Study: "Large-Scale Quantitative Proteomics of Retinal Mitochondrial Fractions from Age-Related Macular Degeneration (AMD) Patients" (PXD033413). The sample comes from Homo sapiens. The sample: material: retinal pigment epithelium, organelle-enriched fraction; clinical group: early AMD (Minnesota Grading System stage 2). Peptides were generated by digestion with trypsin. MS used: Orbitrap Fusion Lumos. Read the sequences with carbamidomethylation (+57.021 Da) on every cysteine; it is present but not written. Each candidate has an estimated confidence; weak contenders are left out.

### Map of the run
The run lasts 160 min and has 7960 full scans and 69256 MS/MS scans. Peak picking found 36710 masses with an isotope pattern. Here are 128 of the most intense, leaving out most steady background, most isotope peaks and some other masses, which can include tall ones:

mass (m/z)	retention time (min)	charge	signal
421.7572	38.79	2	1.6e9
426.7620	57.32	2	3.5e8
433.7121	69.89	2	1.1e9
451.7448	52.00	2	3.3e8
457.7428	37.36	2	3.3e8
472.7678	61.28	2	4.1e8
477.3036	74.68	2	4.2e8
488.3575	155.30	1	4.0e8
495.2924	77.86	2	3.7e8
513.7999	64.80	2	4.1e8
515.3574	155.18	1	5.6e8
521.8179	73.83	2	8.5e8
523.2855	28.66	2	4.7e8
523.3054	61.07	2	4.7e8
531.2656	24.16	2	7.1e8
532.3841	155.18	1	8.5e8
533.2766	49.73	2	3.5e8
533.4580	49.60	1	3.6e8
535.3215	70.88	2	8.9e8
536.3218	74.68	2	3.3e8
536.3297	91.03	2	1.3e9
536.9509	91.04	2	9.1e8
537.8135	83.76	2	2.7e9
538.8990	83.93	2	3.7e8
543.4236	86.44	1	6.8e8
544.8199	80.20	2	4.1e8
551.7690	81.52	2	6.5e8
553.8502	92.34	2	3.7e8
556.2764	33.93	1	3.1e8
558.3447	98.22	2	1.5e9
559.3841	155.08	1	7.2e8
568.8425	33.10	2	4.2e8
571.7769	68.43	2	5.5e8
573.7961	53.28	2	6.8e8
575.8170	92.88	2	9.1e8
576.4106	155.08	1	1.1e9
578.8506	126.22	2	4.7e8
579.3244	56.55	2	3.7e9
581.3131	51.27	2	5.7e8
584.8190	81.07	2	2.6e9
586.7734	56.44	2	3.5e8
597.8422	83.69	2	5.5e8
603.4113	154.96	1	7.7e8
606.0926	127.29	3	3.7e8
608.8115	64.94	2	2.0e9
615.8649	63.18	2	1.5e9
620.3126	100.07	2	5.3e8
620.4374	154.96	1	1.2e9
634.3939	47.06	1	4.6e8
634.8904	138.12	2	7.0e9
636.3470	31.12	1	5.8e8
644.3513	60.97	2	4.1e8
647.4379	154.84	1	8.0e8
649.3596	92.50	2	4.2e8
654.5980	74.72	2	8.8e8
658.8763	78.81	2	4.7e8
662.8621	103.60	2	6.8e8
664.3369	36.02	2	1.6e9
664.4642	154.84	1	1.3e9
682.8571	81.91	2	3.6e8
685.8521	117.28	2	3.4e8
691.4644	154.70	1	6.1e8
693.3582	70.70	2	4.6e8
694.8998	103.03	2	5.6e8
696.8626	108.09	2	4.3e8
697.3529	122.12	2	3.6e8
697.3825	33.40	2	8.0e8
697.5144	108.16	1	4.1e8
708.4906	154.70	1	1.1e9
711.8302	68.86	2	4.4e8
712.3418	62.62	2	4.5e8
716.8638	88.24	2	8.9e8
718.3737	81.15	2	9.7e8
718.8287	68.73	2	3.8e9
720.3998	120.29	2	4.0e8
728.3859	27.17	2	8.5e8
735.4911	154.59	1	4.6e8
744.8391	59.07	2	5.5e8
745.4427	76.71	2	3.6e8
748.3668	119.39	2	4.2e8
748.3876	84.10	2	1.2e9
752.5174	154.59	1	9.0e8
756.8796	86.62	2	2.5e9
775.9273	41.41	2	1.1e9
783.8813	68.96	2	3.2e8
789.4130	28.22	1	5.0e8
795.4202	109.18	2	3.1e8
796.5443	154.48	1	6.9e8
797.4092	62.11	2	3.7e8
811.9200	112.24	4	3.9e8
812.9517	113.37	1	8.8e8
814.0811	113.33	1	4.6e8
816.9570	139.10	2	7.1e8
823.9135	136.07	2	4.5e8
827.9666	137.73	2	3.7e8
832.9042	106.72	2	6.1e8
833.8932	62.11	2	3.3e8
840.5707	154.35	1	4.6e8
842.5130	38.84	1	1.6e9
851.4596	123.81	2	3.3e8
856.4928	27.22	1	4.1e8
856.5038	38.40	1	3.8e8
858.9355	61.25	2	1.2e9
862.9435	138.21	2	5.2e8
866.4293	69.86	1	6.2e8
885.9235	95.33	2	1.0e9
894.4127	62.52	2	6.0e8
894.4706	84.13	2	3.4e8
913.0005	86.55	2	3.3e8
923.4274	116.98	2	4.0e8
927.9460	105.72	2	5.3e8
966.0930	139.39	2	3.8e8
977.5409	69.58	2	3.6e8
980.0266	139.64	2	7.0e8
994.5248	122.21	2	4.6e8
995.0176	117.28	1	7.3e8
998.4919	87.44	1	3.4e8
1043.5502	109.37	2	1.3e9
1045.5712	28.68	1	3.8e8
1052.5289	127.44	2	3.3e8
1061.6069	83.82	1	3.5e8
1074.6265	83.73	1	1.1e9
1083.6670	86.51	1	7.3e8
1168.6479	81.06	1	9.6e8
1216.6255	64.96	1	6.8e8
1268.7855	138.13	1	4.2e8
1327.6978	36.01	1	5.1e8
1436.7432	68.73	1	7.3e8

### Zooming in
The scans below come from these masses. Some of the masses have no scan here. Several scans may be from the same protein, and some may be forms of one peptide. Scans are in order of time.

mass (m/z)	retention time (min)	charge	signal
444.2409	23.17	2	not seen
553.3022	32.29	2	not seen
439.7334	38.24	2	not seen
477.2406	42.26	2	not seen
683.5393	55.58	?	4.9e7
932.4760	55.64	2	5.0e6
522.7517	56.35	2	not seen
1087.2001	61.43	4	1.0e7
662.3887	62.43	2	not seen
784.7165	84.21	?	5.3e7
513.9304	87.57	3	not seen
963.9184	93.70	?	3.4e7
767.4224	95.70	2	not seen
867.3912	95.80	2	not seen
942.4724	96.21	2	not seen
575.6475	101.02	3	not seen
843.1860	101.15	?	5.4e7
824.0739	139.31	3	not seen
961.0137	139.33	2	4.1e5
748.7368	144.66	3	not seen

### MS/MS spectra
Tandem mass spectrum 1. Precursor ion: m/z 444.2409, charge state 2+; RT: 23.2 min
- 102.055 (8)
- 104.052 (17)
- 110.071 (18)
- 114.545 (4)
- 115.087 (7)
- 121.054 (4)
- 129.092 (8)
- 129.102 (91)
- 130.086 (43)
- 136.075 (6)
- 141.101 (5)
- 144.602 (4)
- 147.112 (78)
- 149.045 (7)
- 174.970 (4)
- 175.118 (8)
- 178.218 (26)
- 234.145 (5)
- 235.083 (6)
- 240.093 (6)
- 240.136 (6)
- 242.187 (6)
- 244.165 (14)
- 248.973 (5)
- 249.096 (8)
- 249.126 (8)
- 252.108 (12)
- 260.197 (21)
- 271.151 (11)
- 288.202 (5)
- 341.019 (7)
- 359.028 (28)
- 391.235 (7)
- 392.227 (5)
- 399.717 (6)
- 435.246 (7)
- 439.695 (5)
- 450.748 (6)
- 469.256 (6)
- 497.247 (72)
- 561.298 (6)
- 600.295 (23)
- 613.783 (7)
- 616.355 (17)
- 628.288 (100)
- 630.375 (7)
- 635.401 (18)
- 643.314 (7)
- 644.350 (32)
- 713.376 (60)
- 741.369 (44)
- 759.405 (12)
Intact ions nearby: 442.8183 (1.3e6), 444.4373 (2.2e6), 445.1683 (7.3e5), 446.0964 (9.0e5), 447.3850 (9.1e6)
Peptide call: RNPEMLK
Certainty: strong
Explained peaks: 102.055 = imm E, 104.052 = imm M, 129.102 = y1-18, 130.086 = y1-17, 147.112 = y1, 242.187 = y2-18, 249.126 = b4^2, 260.197 = y2, 271.151 = b2, 391.235 = y3, 497.247 = b4, 600.295 = y5-17, 628.288 = b5, 713.376 = a6, 741.369 = b6

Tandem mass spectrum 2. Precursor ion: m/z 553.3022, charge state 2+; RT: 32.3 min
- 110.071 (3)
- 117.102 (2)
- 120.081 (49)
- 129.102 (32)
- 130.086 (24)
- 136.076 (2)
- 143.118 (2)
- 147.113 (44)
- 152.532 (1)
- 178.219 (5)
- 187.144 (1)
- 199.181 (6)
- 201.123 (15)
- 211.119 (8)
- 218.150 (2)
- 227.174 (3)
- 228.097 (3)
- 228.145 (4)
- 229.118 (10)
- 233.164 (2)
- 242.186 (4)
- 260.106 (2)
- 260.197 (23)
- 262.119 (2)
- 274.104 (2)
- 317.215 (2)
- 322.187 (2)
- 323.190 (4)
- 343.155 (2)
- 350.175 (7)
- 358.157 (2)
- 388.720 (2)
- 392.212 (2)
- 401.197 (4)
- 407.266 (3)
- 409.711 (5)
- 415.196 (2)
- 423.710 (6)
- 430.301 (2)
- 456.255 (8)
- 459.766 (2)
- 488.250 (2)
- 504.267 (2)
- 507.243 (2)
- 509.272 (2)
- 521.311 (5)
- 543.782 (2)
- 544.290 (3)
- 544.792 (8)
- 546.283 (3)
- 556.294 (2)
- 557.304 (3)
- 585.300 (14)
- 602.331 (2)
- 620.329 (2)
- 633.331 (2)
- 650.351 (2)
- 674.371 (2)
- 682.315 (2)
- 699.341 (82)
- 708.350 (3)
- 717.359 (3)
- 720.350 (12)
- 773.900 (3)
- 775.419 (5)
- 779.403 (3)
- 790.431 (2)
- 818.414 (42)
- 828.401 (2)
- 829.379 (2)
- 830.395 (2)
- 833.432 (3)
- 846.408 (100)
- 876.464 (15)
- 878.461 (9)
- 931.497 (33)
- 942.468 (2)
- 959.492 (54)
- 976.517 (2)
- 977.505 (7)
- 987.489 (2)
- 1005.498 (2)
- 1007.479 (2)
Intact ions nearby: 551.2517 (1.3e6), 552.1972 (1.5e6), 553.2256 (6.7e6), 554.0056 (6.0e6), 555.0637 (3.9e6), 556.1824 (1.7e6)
Peptide call: ARVEENFLK
Certainty: very strong
Explained peaks: 120.081 = imm F, 129.102 = y1-18, 130.086 = y1-17, 147.113 = y1, 211.119 = b2-17, 228.145 = b2, 242.186 = y2-18, 260.197 = y2, 262.119 = internal NF, 350.175 = b6^2, 407.266 = y3, 415.196 = b7-17^2, 423.710 = b7^2, 456.255 = b4, 509.272 = y8-17^2, 521.311 = y4, 544.792 = prec-17^2, 557.304 = a5, 585.300 = b5, 633.331 = y5-17, 650.351 = y5, 682.315 = b6-17, 699.341 = b6, 779.403 = y6, 818.414 = a7, 828.401 = b7-18, 829.379 = b7-17, 846.408 = b7, 878.461 = y7, 931.497 = a8, 942.468 = b8-17, 959.492 = b8
Another precursor seems to contribute: VETTEDLVAK (2+), giving 218.150 = y2, 229.118 = b2, 430.301 = y4, 674.371 = y6, 775.419 = y7, 876.464 = y8

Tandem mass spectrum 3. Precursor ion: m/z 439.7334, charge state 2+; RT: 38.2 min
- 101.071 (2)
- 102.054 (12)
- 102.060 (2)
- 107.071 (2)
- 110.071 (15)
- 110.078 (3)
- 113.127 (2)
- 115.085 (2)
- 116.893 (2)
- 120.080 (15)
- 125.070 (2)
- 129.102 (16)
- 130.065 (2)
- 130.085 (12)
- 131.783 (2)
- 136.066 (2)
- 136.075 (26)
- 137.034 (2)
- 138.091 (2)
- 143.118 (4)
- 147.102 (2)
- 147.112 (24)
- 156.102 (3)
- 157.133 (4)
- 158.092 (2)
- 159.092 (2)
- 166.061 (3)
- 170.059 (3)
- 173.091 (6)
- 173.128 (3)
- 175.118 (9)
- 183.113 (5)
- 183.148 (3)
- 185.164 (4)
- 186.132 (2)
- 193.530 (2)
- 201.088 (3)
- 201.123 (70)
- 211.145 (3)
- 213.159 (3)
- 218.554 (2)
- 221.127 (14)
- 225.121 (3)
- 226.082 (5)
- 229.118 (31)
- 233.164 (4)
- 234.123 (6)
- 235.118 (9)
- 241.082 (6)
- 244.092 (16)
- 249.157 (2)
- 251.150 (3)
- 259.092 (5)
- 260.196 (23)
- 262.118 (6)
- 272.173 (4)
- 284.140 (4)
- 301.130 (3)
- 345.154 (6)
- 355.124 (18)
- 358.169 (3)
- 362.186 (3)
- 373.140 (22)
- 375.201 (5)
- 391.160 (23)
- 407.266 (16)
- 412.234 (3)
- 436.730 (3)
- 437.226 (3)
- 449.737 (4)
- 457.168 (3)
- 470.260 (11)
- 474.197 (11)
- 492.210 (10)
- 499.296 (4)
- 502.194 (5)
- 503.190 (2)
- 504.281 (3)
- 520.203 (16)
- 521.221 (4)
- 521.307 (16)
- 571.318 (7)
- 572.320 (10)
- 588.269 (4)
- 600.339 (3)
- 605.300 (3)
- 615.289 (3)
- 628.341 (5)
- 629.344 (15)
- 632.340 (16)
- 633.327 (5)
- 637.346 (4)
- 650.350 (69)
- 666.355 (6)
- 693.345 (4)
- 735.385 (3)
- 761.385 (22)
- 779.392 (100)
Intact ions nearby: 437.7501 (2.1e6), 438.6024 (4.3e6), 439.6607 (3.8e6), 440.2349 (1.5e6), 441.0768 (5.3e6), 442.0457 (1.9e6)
Relative to scan 2, the neutral mass is about 227.14 Da lighter. The peaks in common include scan 2's y1, y2, y3, y4, y5 and y6. Shifted by that mass: scan 2's b4 to 229.118 (b2 here).
Peptide call: VEENFLK
Certainty: very strong
Explained peaks: 102.054 = imm E, 120.080 = imm F, 129.102 = y1-18, 130.085 = y1-17, 147.112 = y1, 201.123 = a2, 226.082 = internal EN-18, 229.118 = b2, 234.123 = internal NF-28, 241.082 = internal EE-18, 244.092 = internal EN, 259.092 = internal EE, 260.196 = y2, 262.118 = internal NF, 375.201 = internal NFL, 391.160 = internal ENF, 407.266 = y3, 504.281 = y4-17, 520.203 = internal EENF, 521.307 = y4, 632.340 = y5-18, 633.327 = y5-17, 650.350 = y5, 761.385 = y6-18, 779.392 = y6

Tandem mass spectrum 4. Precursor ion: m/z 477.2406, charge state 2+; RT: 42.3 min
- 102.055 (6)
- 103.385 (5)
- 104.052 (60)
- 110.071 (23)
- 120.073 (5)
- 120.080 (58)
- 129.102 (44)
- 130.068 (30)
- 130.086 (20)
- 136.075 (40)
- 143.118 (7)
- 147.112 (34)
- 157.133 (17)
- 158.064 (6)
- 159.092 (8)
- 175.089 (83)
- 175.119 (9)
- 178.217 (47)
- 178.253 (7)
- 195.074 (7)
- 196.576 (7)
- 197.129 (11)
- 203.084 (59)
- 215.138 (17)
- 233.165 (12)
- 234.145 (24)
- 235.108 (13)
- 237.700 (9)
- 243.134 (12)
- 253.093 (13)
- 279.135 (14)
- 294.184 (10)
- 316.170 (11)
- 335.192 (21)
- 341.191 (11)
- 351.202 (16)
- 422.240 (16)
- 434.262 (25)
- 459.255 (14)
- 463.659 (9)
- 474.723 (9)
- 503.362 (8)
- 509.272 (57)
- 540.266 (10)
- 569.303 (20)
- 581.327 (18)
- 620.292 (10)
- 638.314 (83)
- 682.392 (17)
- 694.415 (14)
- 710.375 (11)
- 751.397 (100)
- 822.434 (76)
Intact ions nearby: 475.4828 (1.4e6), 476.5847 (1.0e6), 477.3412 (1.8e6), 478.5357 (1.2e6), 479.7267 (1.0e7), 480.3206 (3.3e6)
Peptide call: MAIESAGFK
Certainty: very strong
Explained peaks: 102.055 = imm E, 104.052 = imm M, 120.080 = imm F, 129.102 = y1-18, 130.086 = y1-17, 147.112 = y1, 175.089 = a2, 203.084 = b2, 215.138 = internal IE-28, 243.134 = internal IE, 294.184 = y2, 316.170 = b3, 351.202 = y3, 422.240 = y4, 509.272 = y5, 638.314 = y6, 751.397 = y7, 822.434 = y8

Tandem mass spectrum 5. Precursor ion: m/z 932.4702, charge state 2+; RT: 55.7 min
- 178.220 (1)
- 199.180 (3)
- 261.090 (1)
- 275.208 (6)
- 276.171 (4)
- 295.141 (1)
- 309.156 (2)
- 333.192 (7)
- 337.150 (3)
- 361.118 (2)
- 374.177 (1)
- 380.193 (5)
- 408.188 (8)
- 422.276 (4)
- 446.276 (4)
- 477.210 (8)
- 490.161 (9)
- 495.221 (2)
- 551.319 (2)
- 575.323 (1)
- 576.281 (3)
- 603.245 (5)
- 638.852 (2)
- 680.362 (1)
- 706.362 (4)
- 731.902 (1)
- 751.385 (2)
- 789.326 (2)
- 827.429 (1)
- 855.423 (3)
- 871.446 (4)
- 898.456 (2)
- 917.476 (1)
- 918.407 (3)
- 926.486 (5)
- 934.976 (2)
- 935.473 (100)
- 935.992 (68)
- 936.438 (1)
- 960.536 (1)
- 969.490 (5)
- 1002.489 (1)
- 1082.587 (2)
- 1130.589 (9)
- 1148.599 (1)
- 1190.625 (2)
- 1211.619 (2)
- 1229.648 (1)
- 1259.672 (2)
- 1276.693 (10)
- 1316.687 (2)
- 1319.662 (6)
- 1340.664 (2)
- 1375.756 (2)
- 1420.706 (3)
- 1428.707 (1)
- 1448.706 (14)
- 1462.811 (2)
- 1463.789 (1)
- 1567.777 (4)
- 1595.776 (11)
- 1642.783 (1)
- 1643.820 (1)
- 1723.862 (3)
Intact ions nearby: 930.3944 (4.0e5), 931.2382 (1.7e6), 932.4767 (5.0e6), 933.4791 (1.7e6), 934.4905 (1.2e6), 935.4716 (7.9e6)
Peptide call: unknown

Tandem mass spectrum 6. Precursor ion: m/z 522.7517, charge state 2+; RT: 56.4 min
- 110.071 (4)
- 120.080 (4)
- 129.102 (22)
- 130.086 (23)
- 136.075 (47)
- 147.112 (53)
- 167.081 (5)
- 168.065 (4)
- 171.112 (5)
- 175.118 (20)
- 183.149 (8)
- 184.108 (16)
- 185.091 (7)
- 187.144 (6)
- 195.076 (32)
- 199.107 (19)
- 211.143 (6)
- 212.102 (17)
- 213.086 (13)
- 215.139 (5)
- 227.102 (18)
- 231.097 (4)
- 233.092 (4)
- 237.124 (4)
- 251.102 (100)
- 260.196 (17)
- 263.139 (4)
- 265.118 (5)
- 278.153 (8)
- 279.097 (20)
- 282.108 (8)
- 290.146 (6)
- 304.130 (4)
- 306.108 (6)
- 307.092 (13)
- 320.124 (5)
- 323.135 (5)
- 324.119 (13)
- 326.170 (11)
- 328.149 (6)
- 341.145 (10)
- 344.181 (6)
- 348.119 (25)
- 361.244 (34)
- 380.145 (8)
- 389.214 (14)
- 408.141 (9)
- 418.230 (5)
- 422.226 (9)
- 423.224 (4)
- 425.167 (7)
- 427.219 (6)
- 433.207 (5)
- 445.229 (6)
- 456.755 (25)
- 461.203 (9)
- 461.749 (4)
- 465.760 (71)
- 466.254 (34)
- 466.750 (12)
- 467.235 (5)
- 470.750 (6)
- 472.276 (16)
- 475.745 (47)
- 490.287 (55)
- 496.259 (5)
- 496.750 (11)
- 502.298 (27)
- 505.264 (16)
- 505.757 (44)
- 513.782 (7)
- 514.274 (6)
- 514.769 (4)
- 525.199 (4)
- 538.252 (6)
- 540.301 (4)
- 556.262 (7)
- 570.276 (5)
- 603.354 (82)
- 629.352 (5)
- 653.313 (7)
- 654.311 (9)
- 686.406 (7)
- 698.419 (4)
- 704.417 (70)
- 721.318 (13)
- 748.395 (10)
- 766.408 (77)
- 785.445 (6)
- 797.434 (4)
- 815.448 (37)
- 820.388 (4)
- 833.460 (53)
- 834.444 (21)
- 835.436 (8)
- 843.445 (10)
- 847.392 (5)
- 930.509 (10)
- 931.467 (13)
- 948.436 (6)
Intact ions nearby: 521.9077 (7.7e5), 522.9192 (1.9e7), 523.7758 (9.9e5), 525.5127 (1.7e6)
Peptide call: DYYTLVDR
Certainty: very strong
Explained peaks: 136.075 = imm Y, 175.118 = y1, 251.102 = a2, 279.097 = b2, 290.146 = y2, 389.214 = y3, 502.298 = y4, 525.199 = b4-18, 748.395 = y6-18, 766.408 = y6

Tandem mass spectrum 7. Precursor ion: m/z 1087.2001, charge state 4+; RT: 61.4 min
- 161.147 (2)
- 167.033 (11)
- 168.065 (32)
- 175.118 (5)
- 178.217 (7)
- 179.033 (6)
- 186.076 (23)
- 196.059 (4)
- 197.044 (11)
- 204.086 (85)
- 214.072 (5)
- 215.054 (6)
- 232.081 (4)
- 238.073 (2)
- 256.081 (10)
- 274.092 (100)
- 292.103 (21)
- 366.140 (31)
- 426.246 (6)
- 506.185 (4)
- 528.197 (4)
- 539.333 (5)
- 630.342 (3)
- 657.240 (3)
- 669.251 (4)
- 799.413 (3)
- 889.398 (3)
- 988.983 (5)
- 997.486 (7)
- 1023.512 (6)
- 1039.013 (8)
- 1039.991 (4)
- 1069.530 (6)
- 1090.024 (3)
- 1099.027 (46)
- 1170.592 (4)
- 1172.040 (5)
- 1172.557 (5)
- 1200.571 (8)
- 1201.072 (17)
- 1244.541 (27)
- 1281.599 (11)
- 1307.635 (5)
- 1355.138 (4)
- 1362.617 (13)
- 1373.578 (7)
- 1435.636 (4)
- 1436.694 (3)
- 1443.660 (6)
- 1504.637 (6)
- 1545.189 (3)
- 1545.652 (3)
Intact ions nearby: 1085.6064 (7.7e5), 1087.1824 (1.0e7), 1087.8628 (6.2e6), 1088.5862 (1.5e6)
Peptide call: TN(HexNAc4Hex5Fuc1NeuAc2)ITQEHFSHMELPGPR isolated at M+1
Certainty: strong
Explained peaks: 168.065 = HexNAc-2H2O, 175.118 = y1, 186.076 = HexNAc-H2O, 204.086 = HexNAc, 274.092 = NeuAc-H2O, 292.103 = NeuAc, 366.140 = HexHexNAc, 426.246 = y4, 528.197 = Hex2HexNAc, 539.333 = y5, 657.240 = HexHexNAcNeuAc, 799.413 = y7, 997.486 = Y0^2, 1023.512 = y9, 1099.027 = Y1^2, 1170.592 = y10, 1172.040 = Y1+Fuc^2, 1200.571 = Y2^2, 1201.072 = Y2^2+i, 1281.599 = Y3^2, 1307.635 = y11, 1362.617 = Y4^2, 1436.694 = y12, 1443.660 = Y5^2

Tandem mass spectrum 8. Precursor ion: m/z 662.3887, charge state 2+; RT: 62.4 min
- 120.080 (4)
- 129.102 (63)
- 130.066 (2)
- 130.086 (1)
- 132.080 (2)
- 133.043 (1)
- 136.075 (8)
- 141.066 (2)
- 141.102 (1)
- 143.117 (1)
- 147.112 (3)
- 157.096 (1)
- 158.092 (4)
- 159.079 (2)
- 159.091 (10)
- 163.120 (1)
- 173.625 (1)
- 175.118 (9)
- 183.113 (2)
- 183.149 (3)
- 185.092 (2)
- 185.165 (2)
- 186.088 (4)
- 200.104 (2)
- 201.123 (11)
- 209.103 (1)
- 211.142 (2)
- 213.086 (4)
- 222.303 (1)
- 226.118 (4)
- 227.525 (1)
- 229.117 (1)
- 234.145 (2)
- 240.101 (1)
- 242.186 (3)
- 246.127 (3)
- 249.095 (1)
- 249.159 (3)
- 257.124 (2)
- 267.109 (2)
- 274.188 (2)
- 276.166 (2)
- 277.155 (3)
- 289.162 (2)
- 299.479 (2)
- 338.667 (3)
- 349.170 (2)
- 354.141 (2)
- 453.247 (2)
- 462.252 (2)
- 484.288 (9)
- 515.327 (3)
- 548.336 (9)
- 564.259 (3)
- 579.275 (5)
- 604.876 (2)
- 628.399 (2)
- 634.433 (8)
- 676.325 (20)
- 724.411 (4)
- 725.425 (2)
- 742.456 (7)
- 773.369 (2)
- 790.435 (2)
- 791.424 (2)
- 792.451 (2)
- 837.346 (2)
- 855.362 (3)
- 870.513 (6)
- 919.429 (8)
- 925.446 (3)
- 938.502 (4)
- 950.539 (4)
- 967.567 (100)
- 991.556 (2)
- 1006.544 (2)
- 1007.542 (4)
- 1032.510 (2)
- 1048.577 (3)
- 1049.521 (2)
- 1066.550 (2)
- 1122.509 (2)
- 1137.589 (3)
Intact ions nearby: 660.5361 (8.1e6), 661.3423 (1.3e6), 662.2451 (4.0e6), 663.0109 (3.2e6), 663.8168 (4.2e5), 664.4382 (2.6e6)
Peptide call: DLKPQNLLINR
Certainty: very strong
Explained peaks: 158.092 = y1-17, 175.118 = y1, 201.123 = a2, 229.117 = b2, 289.162 = y2, 453.247 = internal PQNL, 484.288 = y8^2, 515.327 = y4, 548.336 = y9^2, 604.876 = y10^2, 725.425 = y6-17, 742.456 = y6, 870.513 = y7, 950.539 = y8-17, 967.567 = y8

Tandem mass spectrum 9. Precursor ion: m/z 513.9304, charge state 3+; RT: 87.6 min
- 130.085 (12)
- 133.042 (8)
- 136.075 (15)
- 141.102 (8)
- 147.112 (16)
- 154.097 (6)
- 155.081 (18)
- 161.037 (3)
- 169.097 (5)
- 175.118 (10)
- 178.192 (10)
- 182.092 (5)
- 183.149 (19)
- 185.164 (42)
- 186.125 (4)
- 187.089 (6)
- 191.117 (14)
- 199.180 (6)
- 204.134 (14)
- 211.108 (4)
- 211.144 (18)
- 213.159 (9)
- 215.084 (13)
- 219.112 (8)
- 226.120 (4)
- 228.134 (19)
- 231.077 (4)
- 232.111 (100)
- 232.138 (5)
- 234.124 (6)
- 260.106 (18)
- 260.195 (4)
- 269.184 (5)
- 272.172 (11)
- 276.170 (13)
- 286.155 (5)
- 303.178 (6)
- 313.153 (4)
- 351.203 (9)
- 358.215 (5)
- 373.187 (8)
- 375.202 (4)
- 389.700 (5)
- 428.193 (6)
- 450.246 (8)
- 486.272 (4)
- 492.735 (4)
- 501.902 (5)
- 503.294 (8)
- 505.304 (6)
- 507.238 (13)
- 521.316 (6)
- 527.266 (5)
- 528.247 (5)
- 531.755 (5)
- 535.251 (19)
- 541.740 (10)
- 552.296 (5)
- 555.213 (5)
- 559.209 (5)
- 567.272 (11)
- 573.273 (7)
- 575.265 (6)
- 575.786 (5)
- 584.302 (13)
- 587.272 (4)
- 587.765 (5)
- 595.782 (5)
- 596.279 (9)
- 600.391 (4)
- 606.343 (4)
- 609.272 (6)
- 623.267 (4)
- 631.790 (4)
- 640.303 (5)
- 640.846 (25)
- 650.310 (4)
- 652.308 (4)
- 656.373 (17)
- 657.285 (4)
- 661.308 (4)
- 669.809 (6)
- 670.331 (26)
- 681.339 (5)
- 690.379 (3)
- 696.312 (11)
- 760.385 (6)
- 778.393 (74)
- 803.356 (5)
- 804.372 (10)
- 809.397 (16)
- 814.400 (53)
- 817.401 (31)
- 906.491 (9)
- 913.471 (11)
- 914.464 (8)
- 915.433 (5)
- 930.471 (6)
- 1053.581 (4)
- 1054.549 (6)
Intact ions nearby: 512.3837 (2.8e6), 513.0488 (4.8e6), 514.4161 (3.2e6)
Peptide call: CVLNFKPCGLFGK
Certainty: very strong
Explained peaks: 130.085 = y1-17, 133.042 = a1, 147.112 = y1, 186.125 = y2-18, 204.134 = y2, 232.111 = a2, 260.106 = b2, 351.203 = y3, 373.187 = b3, 375.202 = internal LNF, 389.700 = y7^2, 428.193 = internal PCGL, 503.294 = internal LNFK, 575.265 = internal PCGLF, 575.786 = y10-17^2, 584.302 = y10^2, 640.846 = y11^2, 681.339 = y6, 690.379 = y12^2, 778.393 = y7, 906.491 = y8

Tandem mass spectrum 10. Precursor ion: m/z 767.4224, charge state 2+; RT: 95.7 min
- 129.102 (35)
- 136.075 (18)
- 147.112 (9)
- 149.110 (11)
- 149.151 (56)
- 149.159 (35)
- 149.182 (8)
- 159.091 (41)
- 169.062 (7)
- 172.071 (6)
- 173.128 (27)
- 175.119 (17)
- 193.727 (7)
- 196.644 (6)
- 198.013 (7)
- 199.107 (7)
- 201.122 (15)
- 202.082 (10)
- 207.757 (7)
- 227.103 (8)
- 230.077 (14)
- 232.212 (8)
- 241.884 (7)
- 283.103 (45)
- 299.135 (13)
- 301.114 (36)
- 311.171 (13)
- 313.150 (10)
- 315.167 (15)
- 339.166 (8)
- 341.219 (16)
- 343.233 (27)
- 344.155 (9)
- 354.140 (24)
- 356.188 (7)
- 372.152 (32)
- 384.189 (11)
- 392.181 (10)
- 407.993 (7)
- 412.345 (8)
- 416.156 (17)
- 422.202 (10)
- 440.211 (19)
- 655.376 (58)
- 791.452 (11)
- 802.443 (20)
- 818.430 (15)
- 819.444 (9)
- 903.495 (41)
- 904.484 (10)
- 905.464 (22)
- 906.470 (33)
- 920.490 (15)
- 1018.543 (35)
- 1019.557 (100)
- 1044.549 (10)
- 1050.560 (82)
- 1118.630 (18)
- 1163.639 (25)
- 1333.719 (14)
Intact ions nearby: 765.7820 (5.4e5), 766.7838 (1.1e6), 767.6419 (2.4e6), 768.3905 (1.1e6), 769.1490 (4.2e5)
Peptide call: TVNSIVEFFRPPK
Certainty: very strong
Explained peaks: 129.102 = y1-18, 147.112 = y1, 173.128 = a2, 201.122 = b2, 315.167 = b3, 341.219 = y3, 384.189 = b4-18, 791.452 = y6, 920.490 = y7, 1019.557 = y8, 1333.719 = y11
Another precursor seems to contribute: DNWVLSSEISQVR (2+), giving 175.119 = y1, 230.077 = b2, 416.156 = b3, 818.430 = y7, 905.464 = y8, 1018.543 = y9

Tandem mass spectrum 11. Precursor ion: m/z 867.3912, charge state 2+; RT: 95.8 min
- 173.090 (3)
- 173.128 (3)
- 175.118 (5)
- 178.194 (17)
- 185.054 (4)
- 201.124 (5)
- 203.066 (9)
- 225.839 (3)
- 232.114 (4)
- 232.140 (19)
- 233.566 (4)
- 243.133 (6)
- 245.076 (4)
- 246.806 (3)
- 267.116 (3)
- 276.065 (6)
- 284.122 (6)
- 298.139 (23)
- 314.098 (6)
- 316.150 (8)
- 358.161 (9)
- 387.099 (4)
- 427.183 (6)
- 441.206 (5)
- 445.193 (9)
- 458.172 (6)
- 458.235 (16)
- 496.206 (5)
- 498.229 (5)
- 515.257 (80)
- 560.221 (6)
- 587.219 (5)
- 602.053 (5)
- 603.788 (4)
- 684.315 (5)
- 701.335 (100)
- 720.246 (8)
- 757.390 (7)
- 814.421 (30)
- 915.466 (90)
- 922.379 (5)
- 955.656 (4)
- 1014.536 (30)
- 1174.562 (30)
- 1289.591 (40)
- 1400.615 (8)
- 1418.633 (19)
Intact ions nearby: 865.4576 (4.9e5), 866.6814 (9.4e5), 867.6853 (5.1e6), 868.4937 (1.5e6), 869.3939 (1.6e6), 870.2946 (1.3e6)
Peptide call: DSLEDCVTIWGPEGR
Certainty: very strong
Explained peaks: 173.128 = internal SL-28, 175.118 = y1, 185.054 = b2-18, 201.124 = internal SL, 203.066 = b2, 232.140 = y2, 243.133 = internal LE, 245.076 = internal ED, 276.065 = internal DC, 284.122 = internal GPE, 298.139 = b3-18, 316.150 = b3, 358.161 = internal LED, 427.183 = b4-18, 441.206 = y4-17, 445.193 = b4, 458.235 = y4, 498.229 = y5-17, 515.257 = y5, 560.221 = b5, 684.315 = y6-17, 701.335 = y6, 720.246 = b6, 814.421 = y7, 915.466 = y8, 1014.536 = y9, 1174.562 = y10, 1289.591 = y11, 1400.615 = y12-18, 1418.633 = y12

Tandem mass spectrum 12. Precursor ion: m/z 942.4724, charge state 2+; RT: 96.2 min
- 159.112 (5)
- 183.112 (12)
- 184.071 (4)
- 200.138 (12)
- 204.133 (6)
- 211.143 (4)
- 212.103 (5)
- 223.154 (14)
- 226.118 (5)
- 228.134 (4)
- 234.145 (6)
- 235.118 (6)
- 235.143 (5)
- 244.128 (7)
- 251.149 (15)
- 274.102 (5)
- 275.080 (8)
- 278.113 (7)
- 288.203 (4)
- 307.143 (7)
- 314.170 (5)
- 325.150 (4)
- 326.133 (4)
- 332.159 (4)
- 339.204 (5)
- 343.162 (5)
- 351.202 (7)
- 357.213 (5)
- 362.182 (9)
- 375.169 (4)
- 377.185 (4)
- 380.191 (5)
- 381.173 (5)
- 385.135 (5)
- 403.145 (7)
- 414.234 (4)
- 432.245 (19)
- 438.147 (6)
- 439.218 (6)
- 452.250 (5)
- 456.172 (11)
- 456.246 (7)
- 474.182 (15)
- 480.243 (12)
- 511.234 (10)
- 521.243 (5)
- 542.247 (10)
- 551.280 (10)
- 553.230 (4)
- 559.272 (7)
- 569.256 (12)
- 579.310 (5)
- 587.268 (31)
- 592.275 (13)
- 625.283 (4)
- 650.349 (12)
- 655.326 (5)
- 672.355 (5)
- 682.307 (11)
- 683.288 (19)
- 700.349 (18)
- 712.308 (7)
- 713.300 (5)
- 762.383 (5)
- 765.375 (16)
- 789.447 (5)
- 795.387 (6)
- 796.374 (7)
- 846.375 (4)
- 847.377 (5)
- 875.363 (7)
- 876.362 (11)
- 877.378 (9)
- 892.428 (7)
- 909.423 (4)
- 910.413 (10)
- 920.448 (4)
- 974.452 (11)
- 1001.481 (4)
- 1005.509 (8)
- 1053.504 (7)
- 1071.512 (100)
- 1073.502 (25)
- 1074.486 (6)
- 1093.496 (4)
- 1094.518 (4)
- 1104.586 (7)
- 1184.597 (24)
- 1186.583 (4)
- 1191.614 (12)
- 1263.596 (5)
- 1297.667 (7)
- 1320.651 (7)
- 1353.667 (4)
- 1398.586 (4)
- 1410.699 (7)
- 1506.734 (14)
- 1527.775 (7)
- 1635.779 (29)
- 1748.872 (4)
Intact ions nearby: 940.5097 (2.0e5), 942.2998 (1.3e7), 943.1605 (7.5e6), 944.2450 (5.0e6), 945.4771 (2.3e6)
Peptide call: SGEEALIIPPDAVAVDCK
Certainty: very strong
Explained peaks: 274.102 = b3, 307.143 = y2, 314.170 = internal EAL, 381.173 = internal PPDA, 385.135 = b4-18, 403.145 = b4, 456.172 = b5-18, 474.182 = b5, 480.243 = internal PPDAV, 521.243 = y4, 551.280 = internal PPDAVA, 559.272 = a6, 569.256 = b6-18, 587.268 = b6, 592.275 = y5, 672.355 = a7, 700.349 = b7, 762.383 = y7, 974.452 = y9, 1053.504 = y10-18, 1071.512 = y10, 1184.597 = y11

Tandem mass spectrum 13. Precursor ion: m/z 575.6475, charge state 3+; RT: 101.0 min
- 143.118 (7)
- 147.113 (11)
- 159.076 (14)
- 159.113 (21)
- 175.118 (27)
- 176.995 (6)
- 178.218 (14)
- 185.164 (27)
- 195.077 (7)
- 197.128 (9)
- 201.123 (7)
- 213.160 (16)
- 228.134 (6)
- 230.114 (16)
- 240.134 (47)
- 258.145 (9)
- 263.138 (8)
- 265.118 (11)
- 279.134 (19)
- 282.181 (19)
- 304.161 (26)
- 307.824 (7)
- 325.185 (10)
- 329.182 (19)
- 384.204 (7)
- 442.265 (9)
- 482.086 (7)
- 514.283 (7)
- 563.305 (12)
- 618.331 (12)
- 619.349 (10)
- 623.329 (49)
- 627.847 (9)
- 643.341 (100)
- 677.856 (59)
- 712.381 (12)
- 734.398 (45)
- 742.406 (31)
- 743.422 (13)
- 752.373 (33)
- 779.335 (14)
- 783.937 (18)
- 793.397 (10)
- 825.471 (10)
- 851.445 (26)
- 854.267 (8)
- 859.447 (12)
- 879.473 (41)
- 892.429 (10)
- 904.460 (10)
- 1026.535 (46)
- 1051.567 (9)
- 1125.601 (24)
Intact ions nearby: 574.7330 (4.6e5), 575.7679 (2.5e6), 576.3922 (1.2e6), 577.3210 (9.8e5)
Peptide call: ASVITQVFHVPLEER
Certainty: very strong
Explained peaks: 159.076 = b2, 175.118 = y1, 185.164 = internal VI-28, 197.128 = internal VP, 213.160 = internal VI, 228.134 = internal QV, 230.114 = internal TQ, 240.134 = b3-18, 258.145 = b3, 304.161 = y2, 329.182 = internal TQV, 384.204 = internal VFH, 442.265 = internal VITQ, 563.305 = y9^2, 618.331 = y10-18^2, 643.341 = y5, 677.856 = y11^2, 734.398 = y12^2, 742.406 = y6, 783.937 = y13^2, 879.473 = y7, 1026.535 = y8, 1125.601 = y9

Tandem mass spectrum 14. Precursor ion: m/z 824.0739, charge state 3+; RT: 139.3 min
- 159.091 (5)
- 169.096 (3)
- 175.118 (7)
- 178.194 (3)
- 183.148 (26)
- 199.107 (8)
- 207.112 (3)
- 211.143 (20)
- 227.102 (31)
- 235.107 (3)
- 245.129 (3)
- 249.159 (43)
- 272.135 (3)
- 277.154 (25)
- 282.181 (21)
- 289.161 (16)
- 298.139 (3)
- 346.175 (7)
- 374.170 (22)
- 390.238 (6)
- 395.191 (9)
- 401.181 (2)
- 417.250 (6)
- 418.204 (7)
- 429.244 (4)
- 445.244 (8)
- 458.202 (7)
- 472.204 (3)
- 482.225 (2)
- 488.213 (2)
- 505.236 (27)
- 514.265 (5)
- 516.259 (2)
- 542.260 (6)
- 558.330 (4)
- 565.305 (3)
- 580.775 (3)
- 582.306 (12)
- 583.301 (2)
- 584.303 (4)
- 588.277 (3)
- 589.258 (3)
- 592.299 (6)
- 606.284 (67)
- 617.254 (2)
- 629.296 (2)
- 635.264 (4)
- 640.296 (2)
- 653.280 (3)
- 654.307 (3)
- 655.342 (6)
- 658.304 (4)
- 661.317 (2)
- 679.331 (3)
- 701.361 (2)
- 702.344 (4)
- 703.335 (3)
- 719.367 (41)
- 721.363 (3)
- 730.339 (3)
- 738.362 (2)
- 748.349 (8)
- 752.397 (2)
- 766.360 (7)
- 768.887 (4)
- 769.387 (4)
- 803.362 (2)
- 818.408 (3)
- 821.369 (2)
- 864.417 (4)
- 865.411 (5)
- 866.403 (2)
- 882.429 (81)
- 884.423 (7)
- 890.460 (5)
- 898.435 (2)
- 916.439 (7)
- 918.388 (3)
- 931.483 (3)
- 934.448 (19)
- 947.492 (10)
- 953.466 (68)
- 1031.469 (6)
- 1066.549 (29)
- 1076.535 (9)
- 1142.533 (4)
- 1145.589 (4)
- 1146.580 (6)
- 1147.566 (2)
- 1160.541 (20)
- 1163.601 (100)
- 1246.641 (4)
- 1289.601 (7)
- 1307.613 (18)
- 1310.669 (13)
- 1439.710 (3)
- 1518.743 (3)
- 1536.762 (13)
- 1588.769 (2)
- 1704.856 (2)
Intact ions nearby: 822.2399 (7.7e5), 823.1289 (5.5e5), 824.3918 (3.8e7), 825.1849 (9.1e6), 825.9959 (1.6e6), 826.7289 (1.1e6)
Peptide call: YILSDSSPAPEFPLAYLTSENR
Certainty: very strong
Explained peaks: 169.096 = internal PA, 175.118 = y1, 183.148 = internal PL-28, 199.107 = internal PE-28, 207.112 = internal AY-28, 211.143 = internal PL, 227.102 = internal PE, 235.107 = internal AY, 245.129 = internal FP, 249.159 = a2, 272.135 = y2-17, 277.154 = b2, 282.181 = internal PLA, 289.161 = y2, 298.139 = internal APE, 374.170 = internal PEF, 390.238 = b3, 395.191 = internal PAPE, 401.181 = y3-17, 418.204 = y3, 445.244 = internal PLAY, 488.213 = y4-17, 505.236 = y4, 542.260 = internal PAPEF, 558.330 = internal PLAYL, 582.306 = y10^2, 584.303 = internal PEFPL, 588.277 = y5-18, 589.258 = y5-17, 592.299 = b5, 606.284 = y5, 655.342 = internal PEFPLA, 661.317 = b6-18, 679.331 = b6, 701.361 = y6-18, 702.344 = y6-17, 719.367 = y6, 738.362 = a7, 748.349 = b7-18, 766.360 = b7, 768.887 = y13^2, 769.387 = y13^2+i, 864.417 = y7-18, 865.411 = y7-17, 882.429 = y7, 916.439 = b9-18, 934.448 = b9, 953.466 = y8, 1066.549 = y9, 1142.533 = b11-18, 1145.589 = y10-18, 1146.580 = y10-17, 1160.541 = b11, 1163.601 = y10, 1289.601 = b12-18, 1307.613 = b12, 1310.669 = y11, 1439.710 = y12, 1518.743 = y13-18, 1536.762 = y13, 1704.856 = y15
Another precursor seems to contribute: DVWGIEGPIDAAFTR (2+), giving 458.202 = b4, 565.305 = y5, 947.492 = y9, 1076.535 = y10, 1246.641 = y12

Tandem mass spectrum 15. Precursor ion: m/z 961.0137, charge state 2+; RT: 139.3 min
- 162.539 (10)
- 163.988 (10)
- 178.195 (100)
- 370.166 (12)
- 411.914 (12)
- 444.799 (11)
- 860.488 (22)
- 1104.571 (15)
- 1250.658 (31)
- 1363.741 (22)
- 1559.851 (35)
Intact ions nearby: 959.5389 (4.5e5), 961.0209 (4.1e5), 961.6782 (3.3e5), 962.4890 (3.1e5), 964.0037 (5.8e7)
Peptide call: ITM(ox)PVIFNEPLSFLQR
Certainty: strong
Explained peaks: 860.488 = y7, 1250.658 = y10, 1363.741 = y11, 1559.851 = y13

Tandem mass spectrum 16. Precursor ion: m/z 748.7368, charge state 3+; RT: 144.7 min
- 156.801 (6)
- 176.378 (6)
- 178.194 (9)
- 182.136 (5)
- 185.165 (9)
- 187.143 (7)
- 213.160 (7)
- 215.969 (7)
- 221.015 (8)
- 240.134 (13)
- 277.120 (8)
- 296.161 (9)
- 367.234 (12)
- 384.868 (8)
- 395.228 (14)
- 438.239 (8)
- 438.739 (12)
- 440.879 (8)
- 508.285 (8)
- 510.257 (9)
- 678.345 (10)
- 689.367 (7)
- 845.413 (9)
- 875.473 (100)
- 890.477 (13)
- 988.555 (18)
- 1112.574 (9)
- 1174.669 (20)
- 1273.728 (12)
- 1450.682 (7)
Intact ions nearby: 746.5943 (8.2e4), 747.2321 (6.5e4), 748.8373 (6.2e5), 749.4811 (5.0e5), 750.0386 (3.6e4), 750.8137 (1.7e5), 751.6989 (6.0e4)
Peptide call: (pyro)-QALVDSVFQVSVLPGNVGYLR
Certainty: strong
Explained peaks: 185.165 = internal LV-28, 213.160 = internal LV, 296.161 = b3, 367.234 = a4, 395.228 = b4, 438.239 = y8^2, 508.285 = y4, 510.257 = b5, 678.345 = b7-18, 875.473 = y8, 988.555 = y9, 1174.669 = y11, 1273.728 = y12

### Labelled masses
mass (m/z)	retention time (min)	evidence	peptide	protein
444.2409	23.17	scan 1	RNPEMLK	PTRH2
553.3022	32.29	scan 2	ARVEENFLK	CCDC47
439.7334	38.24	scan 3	VEENFLK	CCDC47
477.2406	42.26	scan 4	MAIESAGFK	CAPN1
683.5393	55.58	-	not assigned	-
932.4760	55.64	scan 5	not assigned	-
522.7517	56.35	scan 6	DYYTLVDR	RBP3
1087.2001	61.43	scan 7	TN(HexNAc4Hex5Fuc1NeuAc2)ITQEHFSHMELPGPR isolated at M+1	RBP3
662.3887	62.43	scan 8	DLKPQNLLINR	CDK5
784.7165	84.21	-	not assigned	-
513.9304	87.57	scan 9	CVLNFKPCGLFGK	OSBPL1A
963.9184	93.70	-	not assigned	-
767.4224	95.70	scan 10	TVNSIVEFFRPPK	VPS13A
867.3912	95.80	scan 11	DSLEDCVTIWGPEGR	MRC2
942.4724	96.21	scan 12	SGEEALIIPPDAVAVDCK	ITM2B
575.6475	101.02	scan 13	ASVITQVFHVPLEER	HDLBP
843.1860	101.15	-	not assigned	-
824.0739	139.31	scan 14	YILSDSSPAPEFPLAYLTSENR	CPT2
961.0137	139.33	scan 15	ITM(ox)PVIFNEPLSFLQR	OSBPL1A
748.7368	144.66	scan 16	(pyro)-QALVDSVFQVSVLPGNVGYLR	RBP3

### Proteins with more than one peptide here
- Scans 2 and 3: 2 peptides of PAT complex subunit CCDC47 (CCDC47, Q96A33). These scans cover residues 411-419 of its 483 residues.
- Scans 6, 7 and 16: 3 peptides of Retinol-binding protein 3 (RBP3, P10745). These scans cover residues 339-346, 423-443 and 514-530 of its 1247 residues.
- Scans 9 and 15: 2 peptides of Oxysterol-binding protein-related protein 1 (OSBPL1A, Q9BXW6). These scans cover residues 564-579 and 739-751 of its 950 residues.